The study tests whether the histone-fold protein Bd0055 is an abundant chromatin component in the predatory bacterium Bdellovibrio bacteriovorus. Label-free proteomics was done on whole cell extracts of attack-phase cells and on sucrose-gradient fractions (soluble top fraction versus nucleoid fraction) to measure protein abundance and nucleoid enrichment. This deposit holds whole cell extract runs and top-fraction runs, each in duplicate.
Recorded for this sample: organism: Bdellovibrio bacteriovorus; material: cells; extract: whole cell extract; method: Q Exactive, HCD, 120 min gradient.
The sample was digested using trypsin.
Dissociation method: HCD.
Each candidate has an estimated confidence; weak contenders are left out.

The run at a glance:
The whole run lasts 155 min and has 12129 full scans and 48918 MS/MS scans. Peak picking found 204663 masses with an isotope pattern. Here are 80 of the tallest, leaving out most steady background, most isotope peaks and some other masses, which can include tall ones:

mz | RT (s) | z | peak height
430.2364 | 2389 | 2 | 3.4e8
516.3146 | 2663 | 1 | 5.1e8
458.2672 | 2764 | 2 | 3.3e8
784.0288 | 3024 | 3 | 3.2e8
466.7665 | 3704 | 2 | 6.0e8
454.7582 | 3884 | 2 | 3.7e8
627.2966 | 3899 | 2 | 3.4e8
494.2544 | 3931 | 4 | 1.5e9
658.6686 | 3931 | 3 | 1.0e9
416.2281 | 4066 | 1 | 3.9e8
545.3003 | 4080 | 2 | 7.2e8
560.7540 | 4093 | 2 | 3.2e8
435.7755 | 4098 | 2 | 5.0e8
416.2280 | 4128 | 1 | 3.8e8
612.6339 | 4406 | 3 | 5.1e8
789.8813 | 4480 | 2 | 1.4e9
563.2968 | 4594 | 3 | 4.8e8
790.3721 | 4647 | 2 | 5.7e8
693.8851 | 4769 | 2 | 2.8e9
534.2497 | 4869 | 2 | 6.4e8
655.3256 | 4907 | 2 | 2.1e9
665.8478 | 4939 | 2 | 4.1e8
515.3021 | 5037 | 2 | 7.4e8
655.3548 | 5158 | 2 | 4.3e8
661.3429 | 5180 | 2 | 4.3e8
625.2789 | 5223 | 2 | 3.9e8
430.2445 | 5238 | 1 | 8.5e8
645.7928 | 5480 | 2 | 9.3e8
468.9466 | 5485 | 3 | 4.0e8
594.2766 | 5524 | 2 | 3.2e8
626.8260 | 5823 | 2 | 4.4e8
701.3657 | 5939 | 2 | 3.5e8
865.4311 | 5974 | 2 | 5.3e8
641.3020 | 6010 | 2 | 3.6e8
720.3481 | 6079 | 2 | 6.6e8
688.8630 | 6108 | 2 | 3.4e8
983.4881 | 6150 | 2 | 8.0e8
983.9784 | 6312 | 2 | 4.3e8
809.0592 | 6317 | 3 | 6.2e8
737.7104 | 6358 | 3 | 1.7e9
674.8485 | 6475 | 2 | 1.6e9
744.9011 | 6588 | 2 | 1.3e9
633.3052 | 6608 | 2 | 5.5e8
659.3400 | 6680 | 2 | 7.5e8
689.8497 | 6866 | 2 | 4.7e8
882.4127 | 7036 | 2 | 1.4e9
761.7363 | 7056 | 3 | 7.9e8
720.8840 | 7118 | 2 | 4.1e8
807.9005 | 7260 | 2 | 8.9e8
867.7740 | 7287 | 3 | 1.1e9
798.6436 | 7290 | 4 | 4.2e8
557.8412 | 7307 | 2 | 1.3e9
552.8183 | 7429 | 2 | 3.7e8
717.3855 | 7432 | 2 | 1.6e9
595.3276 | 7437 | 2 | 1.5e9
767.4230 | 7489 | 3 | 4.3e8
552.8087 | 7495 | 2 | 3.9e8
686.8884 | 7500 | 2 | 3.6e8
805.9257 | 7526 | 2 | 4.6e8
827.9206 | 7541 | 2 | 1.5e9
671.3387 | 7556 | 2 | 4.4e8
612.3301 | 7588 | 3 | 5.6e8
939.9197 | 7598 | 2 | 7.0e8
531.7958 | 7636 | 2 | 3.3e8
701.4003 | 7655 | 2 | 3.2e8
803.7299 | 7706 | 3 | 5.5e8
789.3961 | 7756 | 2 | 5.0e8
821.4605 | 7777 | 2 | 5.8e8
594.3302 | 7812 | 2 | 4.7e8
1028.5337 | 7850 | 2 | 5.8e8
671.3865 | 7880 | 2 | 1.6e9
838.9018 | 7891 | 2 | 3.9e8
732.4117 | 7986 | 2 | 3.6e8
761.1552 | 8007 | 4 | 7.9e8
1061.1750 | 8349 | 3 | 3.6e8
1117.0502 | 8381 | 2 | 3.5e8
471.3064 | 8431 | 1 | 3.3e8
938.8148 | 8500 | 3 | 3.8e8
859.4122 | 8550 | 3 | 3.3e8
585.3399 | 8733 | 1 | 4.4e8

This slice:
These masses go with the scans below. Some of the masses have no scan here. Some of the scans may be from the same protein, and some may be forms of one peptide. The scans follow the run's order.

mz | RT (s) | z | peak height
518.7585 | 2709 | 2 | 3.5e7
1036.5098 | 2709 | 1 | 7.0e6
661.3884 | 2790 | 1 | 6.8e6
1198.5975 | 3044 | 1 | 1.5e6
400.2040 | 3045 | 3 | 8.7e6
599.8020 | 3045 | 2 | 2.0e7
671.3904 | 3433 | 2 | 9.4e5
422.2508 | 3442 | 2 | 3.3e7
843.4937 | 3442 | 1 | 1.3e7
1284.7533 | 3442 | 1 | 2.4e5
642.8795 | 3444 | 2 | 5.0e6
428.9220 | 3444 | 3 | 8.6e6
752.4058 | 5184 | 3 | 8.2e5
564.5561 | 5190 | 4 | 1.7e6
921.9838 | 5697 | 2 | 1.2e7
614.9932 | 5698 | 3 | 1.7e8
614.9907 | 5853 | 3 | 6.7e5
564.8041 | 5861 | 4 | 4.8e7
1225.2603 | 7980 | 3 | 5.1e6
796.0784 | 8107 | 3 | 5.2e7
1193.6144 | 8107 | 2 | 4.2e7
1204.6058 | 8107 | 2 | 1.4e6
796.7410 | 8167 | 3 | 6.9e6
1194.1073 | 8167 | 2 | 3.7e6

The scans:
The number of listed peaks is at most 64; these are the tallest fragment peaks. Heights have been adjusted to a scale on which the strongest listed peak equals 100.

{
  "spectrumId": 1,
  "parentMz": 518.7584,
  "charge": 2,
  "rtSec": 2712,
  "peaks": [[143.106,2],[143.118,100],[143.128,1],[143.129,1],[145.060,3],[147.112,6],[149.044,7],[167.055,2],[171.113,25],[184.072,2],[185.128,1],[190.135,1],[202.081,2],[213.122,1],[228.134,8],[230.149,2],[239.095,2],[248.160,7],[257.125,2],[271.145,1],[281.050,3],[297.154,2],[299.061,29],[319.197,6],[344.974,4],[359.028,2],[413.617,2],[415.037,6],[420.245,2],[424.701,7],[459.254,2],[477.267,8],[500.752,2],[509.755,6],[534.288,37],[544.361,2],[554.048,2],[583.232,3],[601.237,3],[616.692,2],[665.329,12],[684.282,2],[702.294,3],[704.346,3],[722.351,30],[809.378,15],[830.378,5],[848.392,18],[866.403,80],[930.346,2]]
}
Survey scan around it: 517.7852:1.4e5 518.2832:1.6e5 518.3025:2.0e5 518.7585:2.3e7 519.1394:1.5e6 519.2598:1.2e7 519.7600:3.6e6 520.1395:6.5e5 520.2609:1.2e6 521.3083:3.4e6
Interpretation: GIGSGMGGTATK - very strong, 99%
Fragment matches:
143.118  a2
145.060  int(GS)
147.112  y1
171.113  b2
184.072  int(GSG-H2O)
202.081  int(GSG)
228.134  b3
230.149  y2-H2O
248.160  y2
297.154  b4-H2O
319.197  y3
420.245  y4
424.701  y10-H2O++
459.254  y5-H2O
477.267  y5
509.755  prec-H2O++
534.288  y6
665.329  y7
722.351  y8
809.378  y9
848.392  y10-H2O
866.403  y10

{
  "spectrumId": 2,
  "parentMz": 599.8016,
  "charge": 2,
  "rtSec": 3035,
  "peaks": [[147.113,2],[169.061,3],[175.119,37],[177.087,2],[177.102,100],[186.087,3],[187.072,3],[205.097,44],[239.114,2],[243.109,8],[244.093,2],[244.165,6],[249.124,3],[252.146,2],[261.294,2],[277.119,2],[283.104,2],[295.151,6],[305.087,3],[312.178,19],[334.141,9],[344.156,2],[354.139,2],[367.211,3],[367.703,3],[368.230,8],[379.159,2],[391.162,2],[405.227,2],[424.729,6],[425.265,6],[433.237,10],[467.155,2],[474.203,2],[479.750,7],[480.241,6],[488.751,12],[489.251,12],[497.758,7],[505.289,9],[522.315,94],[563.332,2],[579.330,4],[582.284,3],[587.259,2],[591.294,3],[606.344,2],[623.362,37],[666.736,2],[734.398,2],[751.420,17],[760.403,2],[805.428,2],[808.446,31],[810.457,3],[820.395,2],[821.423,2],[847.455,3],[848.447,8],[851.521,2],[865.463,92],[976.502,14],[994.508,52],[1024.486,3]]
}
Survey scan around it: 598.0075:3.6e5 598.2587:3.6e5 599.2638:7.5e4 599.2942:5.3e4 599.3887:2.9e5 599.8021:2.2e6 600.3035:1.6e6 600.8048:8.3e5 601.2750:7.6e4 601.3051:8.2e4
Interpretation: GFEGGQTPLHR - very strong, 99%
Fragment matches:
169.061  int(EG-H2O)
175.119  y1
177.102  a2
186.087  int(GQ)
187.072  int(EG)
205.097  b2
243.109  int(GGQ)
244.093  int(EGG)
249.124  int(FE-CO)
277.119  int(FE)
295.151  y2-NH3
312.178  y2
334.141  b3
344.156  int(GGQT)
367.211  y6-H2O++
367.703  y6-NH3++
391.162  b4
425.265  y3
433.237  y8++
488.751  y9-H2O++
489.251  y9-H2O++ isotope
497.758  y9++
505.289  y4-NH3
522.315  y4
591.294  prec-NH3++
606.344  y5-NH3
623.362  y5
734.398  y6-NH3
751.420  y6
808.446  y7
847.455  y8-H2O
848.447  y8-NH3
865.463  y8
976.502  y9-H2O
994.508  y9
1024.486  b10

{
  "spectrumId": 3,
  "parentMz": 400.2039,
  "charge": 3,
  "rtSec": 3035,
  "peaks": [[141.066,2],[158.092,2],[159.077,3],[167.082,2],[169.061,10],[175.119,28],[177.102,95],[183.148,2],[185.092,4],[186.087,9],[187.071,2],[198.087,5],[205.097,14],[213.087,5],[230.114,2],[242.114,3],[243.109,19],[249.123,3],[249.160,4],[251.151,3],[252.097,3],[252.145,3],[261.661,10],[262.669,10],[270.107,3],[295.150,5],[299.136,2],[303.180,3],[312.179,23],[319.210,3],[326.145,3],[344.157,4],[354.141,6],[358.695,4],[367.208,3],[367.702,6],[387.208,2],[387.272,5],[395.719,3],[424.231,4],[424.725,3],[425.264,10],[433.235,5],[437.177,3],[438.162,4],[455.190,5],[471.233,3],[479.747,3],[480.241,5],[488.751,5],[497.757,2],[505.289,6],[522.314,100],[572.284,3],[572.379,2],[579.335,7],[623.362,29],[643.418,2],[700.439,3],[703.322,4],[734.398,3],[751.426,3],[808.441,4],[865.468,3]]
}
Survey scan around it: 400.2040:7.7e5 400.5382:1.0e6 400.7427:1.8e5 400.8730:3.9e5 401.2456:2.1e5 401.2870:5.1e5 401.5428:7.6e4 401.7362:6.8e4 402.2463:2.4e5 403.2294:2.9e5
The same neutral mass as scan 2, in a different charge state and at about the same time. The peaks in common include scan 2's y3, y4, y5, y6, y7, y8, y8++ and y9++.
Interpretation: GFEGGQTPLHR - very strong, 99%
Fragment matches:
158.092  y1-NH3
159.077  int(EG-CO)
169.061  int(EG-H2O)
175.119  y1
177.102  a2
186.087  int(GQ)
187.071  int(EG)
205.097  b2
230.114  int(QT)
243.109  int(GGQ)
251.151  int(LH)
261.661  y4++
295.150  y2-NH3
303.180  y5-H2O++
312.179  y2
344.157  int(GGQT)
367.208  y6-H2O++
367.702  y6-NH3++
395.719  y7-H2O++
424.231  y8-H2O++
424.725  y8-NH3++
425.264  y3
433.235  y8++
488.751  y9-H2O++
497.757  y9++
505.289  y4-NH3
522.314  y4
623.362  y5
734.398  y6-NH3
751.426  y6
808.441  y7
865.468  y8

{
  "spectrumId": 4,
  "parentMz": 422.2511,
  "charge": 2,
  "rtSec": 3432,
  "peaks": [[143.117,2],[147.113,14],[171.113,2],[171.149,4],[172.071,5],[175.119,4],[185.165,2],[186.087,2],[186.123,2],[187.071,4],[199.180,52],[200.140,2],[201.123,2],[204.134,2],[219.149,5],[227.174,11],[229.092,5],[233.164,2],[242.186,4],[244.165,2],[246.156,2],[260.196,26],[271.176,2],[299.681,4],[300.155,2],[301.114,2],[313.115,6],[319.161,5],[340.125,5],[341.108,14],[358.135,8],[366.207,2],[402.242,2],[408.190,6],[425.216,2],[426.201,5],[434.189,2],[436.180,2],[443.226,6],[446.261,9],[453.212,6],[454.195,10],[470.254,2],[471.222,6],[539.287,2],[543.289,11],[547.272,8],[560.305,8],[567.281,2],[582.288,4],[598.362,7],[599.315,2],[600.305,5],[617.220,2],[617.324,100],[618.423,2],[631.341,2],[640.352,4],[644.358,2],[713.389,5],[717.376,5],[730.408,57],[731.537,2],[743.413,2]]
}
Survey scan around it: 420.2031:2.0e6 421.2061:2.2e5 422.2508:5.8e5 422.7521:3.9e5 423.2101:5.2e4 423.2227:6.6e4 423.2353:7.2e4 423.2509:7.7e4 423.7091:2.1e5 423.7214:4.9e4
Interpretation: ILGNGELK - very strong, 99%
Fragment matches:
143.117  int(LG-CO)
147.113  y1
171.113  int(LG)
172.071  int(GN)
187.071  int(GE)
199.180  a2
227.174  b2
229.092  int(GNG)
242.186  y2-H2O
260.196  y2
300.155  int(GEL)
301.114  int(NGE)
358.135  int(GNGE)
446.261  y4
560.305  y5
567.281  b6-NH3
599.315  y6-H2O
617.324  y6
730.408  y7

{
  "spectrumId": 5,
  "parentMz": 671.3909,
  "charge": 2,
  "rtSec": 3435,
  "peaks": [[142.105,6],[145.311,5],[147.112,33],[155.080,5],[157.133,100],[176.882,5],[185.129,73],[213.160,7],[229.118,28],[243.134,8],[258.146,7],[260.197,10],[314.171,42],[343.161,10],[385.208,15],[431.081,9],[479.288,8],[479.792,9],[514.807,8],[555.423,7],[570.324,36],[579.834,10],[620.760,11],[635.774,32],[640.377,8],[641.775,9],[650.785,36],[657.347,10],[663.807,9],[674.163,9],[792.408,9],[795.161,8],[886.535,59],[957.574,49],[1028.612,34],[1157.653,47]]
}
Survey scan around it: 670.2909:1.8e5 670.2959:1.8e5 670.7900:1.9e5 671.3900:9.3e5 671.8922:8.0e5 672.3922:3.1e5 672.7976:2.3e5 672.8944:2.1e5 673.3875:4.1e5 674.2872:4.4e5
Interpretation: AIEAAGGK[Carbamidomethyl]VEVIK - moderate, 65%; alternatively something else - very weak, 35%
Fragment matches:
147.112  y1
157.133  a2
185.129  b2
213.160  int(VI)
229.118  int(VE)
243.134  int(IE)
260.197  y2
314.171  b3
385.208  b4
479.288  y9++
479.792  y9++ isotope
514.807  y10++
570.324  y11-H2O++
886.535  y8
957.574  y9
1028.612  y10
1157.653  y11

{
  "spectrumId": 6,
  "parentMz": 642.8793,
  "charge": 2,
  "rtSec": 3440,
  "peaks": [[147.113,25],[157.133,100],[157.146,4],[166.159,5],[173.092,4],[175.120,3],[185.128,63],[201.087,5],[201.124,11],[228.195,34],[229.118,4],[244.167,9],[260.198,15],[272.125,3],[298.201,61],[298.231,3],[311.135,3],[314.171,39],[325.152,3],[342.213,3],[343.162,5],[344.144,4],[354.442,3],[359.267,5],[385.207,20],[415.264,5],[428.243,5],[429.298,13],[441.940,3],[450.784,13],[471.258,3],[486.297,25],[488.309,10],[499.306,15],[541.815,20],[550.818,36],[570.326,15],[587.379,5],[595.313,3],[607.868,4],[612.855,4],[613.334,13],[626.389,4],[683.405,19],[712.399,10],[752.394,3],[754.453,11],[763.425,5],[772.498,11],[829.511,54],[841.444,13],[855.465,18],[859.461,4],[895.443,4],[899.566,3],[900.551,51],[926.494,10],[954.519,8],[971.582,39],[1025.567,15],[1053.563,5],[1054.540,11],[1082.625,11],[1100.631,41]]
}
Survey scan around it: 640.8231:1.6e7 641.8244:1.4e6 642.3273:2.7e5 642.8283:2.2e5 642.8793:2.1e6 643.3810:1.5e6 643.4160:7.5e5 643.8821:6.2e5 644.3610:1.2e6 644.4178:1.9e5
Interpretation: AIEAAGGKVEVIK - very strong, 99%
Fragment matches:
147.113  y1
157.133  a2
173.092  int(EA-CO)
185.128  b2
201.087  int(EA)
201.124  int(VE-CO)
229.118  int(VE)
260.198  y2
272.125  int(EAA)
314.171  b3
342.213  int(GGKV)
359.267  y3
385.207  b4
415.264  y8++
450.784  y9++
486.297  y10++
488.309  y4
541.815  y11-H2O++
550.818  y11++
587.379  y5
772.498  y7
829.511  y8
900.551  y9
926.494  b10
971.582  y10
1025.567  b11
1082.625  y11-H2O
1100.631  y11

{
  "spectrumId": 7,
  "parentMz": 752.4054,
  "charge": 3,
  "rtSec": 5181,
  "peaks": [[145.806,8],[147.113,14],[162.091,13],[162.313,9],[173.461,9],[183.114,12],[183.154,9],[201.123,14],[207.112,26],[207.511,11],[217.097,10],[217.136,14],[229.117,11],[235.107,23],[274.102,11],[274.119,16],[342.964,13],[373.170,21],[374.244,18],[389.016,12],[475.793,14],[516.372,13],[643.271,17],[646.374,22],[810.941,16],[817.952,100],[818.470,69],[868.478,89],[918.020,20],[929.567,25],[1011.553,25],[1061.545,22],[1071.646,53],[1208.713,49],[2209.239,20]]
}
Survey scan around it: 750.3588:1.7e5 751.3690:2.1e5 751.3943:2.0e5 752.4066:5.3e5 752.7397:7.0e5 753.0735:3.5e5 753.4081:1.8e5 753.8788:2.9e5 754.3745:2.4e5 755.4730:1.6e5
Interpretation: FSGEVTPESLHAAGLISK[Carbamidomethyl]GAVK - very weak, 35%; alternatively something else - moderate, 65%
Fragment matches:
147.113  y1
183.114  int(VT-H2O)
201.123  int(VT)
207.112  a2
217.097  b2-H2O
229.117  int(EV)
235.107  b2
274.102  int(SGE)
274.119  b3-H2O
373.170  int(SGEV)
374.244  y4
817.952  y16++
868.478  y17++
918.020  y18++
929.567  y9
1071.646  y11
1208.713  y12

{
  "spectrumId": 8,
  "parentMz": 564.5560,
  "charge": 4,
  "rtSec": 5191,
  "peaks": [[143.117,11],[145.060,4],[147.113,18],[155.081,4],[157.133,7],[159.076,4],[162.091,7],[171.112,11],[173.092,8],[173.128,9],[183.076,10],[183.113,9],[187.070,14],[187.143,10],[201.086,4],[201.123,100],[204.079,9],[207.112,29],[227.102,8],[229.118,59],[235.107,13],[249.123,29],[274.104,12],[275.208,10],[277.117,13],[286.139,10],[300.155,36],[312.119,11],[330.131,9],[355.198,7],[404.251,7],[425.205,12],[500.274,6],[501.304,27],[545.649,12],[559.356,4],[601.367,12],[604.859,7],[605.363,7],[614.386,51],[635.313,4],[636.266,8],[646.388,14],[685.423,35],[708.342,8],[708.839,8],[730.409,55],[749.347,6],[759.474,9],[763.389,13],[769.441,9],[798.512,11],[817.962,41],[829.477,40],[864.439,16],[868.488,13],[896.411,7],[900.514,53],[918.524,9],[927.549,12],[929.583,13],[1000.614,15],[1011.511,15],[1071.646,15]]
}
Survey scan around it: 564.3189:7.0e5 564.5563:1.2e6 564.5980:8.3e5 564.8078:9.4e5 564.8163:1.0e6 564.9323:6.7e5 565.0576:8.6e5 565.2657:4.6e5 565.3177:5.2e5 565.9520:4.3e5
Interpretation: FSGEVTPESLHAAGLISK[Carbamidomethyl]GAVK - moderate, 70%; alternatively something else - very weak, 30%
Fragment matches:
147.113  y1
207.112  a2
235.107  b2
274.104  int(SGE)
286.139  int(GEV)
545.649  y16+++
559.356  y5
604.859  y12++
605.363  y12++ isotope
635.313  int(PESLHA)
646.388  y6
759.474  y7
769.441  y15++
817.962  y16++
868.488  y17++
929.583  y9
1000.614  y10
1071.646  y11

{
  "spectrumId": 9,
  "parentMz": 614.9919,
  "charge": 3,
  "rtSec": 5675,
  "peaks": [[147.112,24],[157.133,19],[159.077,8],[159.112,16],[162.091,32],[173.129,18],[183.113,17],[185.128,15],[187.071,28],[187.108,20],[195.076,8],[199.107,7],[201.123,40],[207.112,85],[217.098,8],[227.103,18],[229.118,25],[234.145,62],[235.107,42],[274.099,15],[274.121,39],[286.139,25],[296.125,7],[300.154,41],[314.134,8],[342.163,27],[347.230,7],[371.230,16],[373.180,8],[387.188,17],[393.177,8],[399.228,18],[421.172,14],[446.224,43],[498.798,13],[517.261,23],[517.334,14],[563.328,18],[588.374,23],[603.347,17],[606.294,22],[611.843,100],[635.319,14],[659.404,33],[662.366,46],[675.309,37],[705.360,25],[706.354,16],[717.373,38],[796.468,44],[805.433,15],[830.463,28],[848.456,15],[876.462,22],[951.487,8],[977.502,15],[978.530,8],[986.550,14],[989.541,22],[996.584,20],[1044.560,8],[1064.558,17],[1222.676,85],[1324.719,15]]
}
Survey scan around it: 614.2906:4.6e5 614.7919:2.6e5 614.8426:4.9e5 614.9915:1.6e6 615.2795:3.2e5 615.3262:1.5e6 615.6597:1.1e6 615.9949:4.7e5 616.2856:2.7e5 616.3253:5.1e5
Interpretation: FSGEVTPESLHAAGLISK - very strong, 99%
Fragment matches:
147.112  y1
159.077  int(GE-CO)
173.129  int(VT-CO)
183.113  int(VT-H2O)
187.071  int(GE)
199.107  int(TP)
201.123  int(VT)
207.112  a2
217.098  b2-H2O
227.103  int(PE)
229.118  int(EV)
234.145  y2
235.107  b2
274.121  b3-H2O
286.139  int(GEV)
296.125  int(PES-H2O)
314.134  int(PES)
347.230  y3
371.230  int(GLIS)
387.188  int(GEVT)
393.177  a4
421.172  b4
498.798  y10++
517.334  y5
588.374  y6
611.843  y12++
635.319  int(PESLHA)
659.404  y7
662.366  y13++
796.468  y8
848.456  y17++
996.584  y10
1222.676  y12

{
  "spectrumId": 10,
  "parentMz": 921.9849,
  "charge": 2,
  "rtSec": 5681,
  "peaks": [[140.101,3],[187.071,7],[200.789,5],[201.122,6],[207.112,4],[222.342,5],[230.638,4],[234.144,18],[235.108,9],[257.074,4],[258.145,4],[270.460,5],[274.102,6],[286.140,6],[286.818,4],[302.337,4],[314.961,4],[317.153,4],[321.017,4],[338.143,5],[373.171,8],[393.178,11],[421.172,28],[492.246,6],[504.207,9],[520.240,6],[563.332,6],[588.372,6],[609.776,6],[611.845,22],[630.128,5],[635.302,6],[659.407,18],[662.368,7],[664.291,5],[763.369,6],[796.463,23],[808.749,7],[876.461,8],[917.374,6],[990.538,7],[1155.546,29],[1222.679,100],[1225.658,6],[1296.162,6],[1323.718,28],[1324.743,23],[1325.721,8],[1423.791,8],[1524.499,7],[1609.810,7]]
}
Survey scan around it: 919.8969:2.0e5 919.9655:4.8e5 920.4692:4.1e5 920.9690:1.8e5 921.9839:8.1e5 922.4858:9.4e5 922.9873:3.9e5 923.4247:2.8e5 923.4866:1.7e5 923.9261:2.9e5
Same neutral mass as scan 9, in a different charge state and at about the same time. The peaks in common include scan 9's b4, y2, y6, y7, y8, y12, y12++ and y13++.
Interpretation: FSGEVTPESLHAAGLISK - strong, 90%
Fragment matches:
187.071  int(GE)
201.122  int(VT)
207.112  a2
234.144  y2
235.108  b2
274.102  int(SGE)
286.140  int(GEV)
373.171  int(SGEV)
393.178  a4
421.172  b4
492.246  a5
520.240  b5
588.372  y6
611.845  y12++
659.407  y7
662.368  y13++
796.463  y8
1222.679  y12
1323.718  y13
1609.810  b16

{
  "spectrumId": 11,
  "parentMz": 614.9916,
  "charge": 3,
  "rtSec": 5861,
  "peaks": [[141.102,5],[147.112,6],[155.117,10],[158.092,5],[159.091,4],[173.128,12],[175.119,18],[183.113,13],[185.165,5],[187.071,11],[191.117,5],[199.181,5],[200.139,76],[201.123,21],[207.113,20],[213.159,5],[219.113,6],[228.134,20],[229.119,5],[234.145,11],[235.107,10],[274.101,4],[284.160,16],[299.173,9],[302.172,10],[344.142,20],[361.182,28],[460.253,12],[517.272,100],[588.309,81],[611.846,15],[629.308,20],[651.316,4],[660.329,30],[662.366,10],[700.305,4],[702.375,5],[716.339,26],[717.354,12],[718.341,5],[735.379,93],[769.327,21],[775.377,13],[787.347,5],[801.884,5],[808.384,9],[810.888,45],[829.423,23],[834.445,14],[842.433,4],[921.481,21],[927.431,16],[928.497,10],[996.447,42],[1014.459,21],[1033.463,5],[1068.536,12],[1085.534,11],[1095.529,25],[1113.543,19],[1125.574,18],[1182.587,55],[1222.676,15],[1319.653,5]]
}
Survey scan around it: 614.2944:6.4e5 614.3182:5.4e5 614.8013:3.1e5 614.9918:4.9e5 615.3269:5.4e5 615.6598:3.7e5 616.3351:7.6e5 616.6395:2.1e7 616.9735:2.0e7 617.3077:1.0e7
The same precursor as scan 9, but 3 min later. The peaks in common include scan 9's b2, y1, y2, y12, y12++ and y13++.
Interpretation: FSGEVTPESLHAAGLISK - strong, 90%
Fragment matches:
147.112  y1
207.113  a2
234.145  y2
235.107  b2
611.846  y12++
662.366  y13++
718.341  b7
1222.676  y12

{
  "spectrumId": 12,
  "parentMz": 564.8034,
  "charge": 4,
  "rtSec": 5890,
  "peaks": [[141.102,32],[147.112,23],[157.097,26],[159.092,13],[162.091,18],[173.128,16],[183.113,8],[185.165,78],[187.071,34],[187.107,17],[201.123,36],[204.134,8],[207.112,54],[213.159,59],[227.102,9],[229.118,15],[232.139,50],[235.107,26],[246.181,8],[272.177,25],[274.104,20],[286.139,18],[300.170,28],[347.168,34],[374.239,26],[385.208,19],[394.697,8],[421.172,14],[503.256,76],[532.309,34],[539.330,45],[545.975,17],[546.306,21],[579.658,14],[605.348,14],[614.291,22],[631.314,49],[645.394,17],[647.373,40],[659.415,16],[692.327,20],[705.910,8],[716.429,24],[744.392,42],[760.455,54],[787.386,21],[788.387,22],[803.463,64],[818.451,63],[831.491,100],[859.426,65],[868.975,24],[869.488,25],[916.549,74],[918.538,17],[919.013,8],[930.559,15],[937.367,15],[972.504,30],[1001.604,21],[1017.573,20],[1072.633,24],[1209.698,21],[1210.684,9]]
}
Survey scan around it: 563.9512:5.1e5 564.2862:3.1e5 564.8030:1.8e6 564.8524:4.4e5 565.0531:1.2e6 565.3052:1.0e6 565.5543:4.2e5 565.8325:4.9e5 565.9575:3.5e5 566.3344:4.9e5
Against scan 10, the neutral mass is about 413.23 Da heavier. Shared peaks include scan 10's b2 and b4. Moved by the same mass, divided by the ion's charge: scan 10's y2 to 647.373 (y6 here), y6 to 1001.604 (y10 here), y7 to 1072.633 (y11 here), y8 to 1209.698 (y12 here), y12++ to 818.451 (y16++ here).
Interpretation: FSGEVTPESLHAAGLISK[Carboxymethyl]GAVK - moderate, 75%; alternatively something else - very weak, 25%
Fragment matches:
147.112  y1
207.112  a2
235.107  b2
246.181  y2
274.104  int(SGE)
286.139  int(GEV)
374.239  y4
421.172  b4
545.975  y16+++
546.306  y16+++ isotope
579.658  y17+++
605.348  y12++
647.373  y6
692.327  b14++
760.455  y7
818.451  y16++
868.975  y17++
930.559  y9
1001.604  y10
1072.633  y11
1209.698  y12

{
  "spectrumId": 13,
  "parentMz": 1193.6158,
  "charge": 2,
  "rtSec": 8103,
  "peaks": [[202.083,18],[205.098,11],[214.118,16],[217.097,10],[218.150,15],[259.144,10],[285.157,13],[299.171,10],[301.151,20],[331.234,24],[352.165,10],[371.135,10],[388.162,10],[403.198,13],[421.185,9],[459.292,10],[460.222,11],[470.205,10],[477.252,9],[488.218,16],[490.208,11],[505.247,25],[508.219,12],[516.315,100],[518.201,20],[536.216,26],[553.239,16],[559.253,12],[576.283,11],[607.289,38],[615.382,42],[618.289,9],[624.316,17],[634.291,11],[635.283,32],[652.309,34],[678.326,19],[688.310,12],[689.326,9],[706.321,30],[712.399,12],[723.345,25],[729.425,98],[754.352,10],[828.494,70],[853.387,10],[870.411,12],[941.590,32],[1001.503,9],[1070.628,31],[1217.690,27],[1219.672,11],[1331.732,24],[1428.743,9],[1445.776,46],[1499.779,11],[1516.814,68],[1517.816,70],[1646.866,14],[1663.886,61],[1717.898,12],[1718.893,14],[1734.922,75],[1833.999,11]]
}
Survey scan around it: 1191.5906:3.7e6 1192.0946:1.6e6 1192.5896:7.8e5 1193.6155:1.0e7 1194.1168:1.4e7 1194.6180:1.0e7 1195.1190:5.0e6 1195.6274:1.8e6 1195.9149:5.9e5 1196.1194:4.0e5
Interpretation: FGFSNVAFANNFEIVNVGQLAK - very strong, 99%
Fragment matches:
202.083  int(SN)
205.098  b2
214.118  int(NV)
218.150  y2
285.157  int(NVA)
299.171  int(GQL)
301.151  int(SNV)
331.234  y3
352.165  b3
421.185  b4-H2O
459.292  y4
516.315  y5
536.216  b5-NH3
553.239  b5
615.382  y6
624.316  a6
635.283  b6-NH3
652.309  b6
706.321  b7-NH3
712.399  y7-NH3
723.345  b7
729.425  y7
828.494  y8
853.387  b8-NH3
870.411  b8
1070.628  y10
1217.690  y11
1331.732  y12
1428.743  y13-NH3
1445.776  y13
1499.779  y14-NH3
1516.814  y14
1517.816  y14 isotope
1646.866  y15-NH3
1663.886  y15
1717.898  y16-NH3
1718.893  y16-NH3 isotope
1734.922  y16
1833.999  y17

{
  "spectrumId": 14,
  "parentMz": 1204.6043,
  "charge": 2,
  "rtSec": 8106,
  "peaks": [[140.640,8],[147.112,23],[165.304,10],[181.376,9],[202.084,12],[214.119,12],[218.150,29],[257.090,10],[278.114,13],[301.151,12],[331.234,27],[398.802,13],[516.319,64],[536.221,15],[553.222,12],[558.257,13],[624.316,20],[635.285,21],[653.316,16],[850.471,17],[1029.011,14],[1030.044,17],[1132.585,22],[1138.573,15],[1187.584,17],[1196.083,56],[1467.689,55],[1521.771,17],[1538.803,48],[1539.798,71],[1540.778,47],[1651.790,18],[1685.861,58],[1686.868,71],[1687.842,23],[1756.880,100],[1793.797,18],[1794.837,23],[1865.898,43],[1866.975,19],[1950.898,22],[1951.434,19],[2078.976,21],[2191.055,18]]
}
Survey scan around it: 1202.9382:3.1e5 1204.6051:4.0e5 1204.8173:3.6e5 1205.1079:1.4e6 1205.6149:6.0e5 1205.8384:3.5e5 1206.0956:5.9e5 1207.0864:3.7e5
Interpretation: FGFSNVAFANNFEIVNVGQLAK, carrying a sodium ion in place of a proton (+21.982 Da) at an undetermined site - weak, 40%; alternatively something else - weak, 60%
Fragment matches:
147.112  y1
202.084  int(SN)
214.119  int(NV)
218.150  y2
301.151  int(SNV)
331.234  y3
516.319  y5
536.221  b5-NH3
635.285  b6-NH3
1029.011  y19++
1196.083  prec-NH3++
1521.771  y14-NH3
1538.803  y14
1539.798  y14 isotope
1685.861  y15
1686.868  y15 isotope
1756.880  y16
1793.797  b16
2191.055  b20

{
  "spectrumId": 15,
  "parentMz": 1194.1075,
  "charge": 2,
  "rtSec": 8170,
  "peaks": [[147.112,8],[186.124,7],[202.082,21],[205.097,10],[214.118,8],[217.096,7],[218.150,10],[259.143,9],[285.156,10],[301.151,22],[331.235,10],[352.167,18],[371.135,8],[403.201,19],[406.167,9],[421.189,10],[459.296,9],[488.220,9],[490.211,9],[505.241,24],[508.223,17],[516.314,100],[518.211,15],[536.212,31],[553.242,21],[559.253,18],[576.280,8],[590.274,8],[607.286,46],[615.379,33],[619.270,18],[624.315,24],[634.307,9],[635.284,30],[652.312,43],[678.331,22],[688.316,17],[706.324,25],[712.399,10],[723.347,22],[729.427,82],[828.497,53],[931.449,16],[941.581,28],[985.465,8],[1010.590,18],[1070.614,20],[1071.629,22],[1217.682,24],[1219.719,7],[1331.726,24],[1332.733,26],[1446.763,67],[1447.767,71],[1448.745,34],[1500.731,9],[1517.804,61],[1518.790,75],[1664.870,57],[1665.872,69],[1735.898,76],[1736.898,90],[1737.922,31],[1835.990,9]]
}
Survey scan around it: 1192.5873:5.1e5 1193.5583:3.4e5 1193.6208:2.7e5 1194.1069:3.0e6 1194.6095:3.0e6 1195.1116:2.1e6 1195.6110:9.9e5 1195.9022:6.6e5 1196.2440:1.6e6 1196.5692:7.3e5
Against scan 13, the neutral mass is about 0.98 Da heavier. Recurring here: that scan's y4, y5, y6, y7, y8, y10, y11 and y12. Shifted by that mass: that scan's y13 to 1446.763, y14 to 1517.804, y15 to 1664.870, y16 to 1735.898.
Interpretation: FGFSNVAFAN[Deamidated]NFEIVNVGQLAK - weak, 60%; alternatively FGFSNVAFANN[Deamidated]FEIVNVGQLAK - weak, 40%
Fragment matches for the first candidate:
147.112  y1
186.124  int(NV-CO)
202.082  int(SN)
205.097  b2
214.118  int(NV)
218.150  y2
285.156  int(NVA)
301.151  int(SNV)
331.235  y3
352.167  b3
421.189  b4-H2O
459.296  y4
516.314  y5
536.212  b5-NH3
553.242  b5
615.379  y6
624.315  a6
634.307  b6-H2O
635.284  b6-NH3
652.312  b6
706.324  b7-NH3
712.399  y7-NH3
723.347  b7
729.427  y7
828.497  y8
941.581  y9
1070.614  y10
1217.682  y11
1331.726  y12
1332.733  y12 isotope
1446.763  y13
1447.767  y13 isotope
1517.804  y14
1664.870  y15
1665.872  y15 isotope
1735.898  y16
1736.898  y16 isotope

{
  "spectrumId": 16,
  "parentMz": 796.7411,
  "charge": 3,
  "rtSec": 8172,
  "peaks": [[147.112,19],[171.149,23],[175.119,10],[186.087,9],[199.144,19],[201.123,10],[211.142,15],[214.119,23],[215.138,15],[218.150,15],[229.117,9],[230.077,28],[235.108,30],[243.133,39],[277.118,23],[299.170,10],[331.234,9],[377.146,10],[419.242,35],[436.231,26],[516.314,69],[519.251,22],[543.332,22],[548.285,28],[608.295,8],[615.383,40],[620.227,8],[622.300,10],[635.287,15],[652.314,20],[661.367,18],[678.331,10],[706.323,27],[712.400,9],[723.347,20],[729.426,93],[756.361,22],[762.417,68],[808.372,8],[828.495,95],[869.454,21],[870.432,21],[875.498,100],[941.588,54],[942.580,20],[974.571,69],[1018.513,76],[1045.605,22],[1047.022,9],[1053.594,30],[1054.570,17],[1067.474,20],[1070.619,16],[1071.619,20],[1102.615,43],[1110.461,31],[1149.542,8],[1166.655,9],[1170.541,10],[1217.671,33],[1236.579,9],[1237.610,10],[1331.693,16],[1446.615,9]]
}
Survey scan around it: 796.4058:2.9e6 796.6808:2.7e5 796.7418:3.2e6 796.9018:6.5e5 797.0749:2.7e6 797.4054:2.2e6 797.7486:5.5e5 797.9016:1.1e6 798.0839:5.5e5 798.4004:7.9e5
Interpretation: FGFSNVAFAN[Deamidated]NFEIVNVGQLAK at M+1 - weak, 45%; alternatively FGFSNVAFANN[Deamidated]FEIVNVGQLAK at M+1 - weak, 40%
Fragment matches for the first candidate:
147.112  y1
186.087  int(GQ)
201.123  y2-NH3
214.119  int(NV)
215.138  int(EI-CO)
218.150  y2
230.077  int(N[Deamidated]N)
235.108  int(FS)
243.133  int(EI)
277.118  int(FE)
299.170  int(GQL)
331.234  y3
377.146  int(N[Deamidated]NF)
516.314  y5
615.383  y6
635.287  b6-NH3
652.314  b6
706.323  b7-NH3
712.400  y7-NH3
723.347  b7
729.426  y7
828.495  y8
941.588  y9
1018.513  y19++
1053.594  y10-NH3
1070.619  y10
1071.619  y10 isotope
1170.541  b11
1217.671  y11
1446.615  b13

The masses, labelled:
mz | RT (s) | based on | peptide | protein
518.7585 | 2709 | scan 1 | GIGSGMGGTATK | rplO
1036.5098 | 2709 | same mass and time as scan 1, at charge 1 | GIGSGMGGTATK | rplO
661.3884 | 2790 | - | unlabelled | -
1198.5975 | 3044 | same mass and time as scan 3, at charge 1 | GFEGGQTPLHR | rplO
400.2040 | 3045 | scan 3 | GFEGGQTPLHR | rplO
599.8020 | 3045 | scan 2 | GFEGGQTPLHR | rplO
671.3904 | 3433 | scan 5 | AIEAAGGK[Carbamidomethyl]VEVIK (uncertain) | rplO, if the peptide is right
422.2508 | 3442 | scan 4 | ILGNGELK | rplO
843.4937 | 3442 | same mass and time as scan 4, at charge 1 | ILGNGELK | rplO
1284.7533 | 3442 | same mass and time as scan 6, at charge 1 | AIEAAGGKVEVIK | rplO
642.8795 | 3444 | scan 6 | AIEAAGGKVEVIK | rplO
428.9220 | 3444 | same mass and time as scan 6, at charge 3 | AIEAAGGKVEVIK | rplO
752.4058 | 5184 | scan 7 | FSGEVTPESLHAAGLISK[Carbamidomethyl]GAVK (only a guess) | rplO, if the peptide is right
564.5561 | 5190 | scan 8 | FSGEVTPESLHAAGLISK[Carbamidomethyl]GAVK (uncertain) | rplO, if the peptide is right
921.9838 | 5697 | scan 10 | FSGEVTPESLHAAGLISK | rplO
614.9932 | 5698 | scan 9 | FSGEVTPESLHAAGLISK | rplO
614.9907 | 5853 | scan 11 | FSGEVTPESLHAAGLISK | rplO
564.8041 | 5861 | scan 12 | FSGEVTPESLHAAGLISK[Carboxymethyl]GAVK (uncertain) | rplO, if the peptide is right
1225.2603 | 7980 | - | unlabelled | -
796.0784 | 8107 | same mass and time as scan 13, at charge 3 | FGFSNVAFANNFEIVNVGQLAK | rplO
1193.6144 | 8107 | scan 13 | FGFSNVAFANNFEIVNVGQLAK | rplO
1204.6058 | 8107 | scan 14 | FGFSNVAFANNFEIVNVGQLAK with a sodium ion in place of a proton (+21.982 Da); the site is not settled (only a guess) | rplO, if the peptide is right
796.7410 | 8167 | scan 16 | FGFSNVAFAN[Deamidated]NFEIVNVGQLAK at M+1 (uncertain) | rplO
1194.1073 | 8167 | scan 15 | FGFSNVAFAN[Deamidated]NFEIVNVGQLAK (site uncertain) | rplO

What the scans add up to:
- Scans 1, 2, 3, 4, 6, 9, 10, 11, 13, 15 and 16: 6 peptides of Large ribosomal subunit protein uL15 (rplO, Q6MJ31). These scans cover residues 23-34, 50-60, 65-104, 109-116 and 133-145 of its 145 residues. Scans 5, 7, 8, 12 and 14 may belong here too.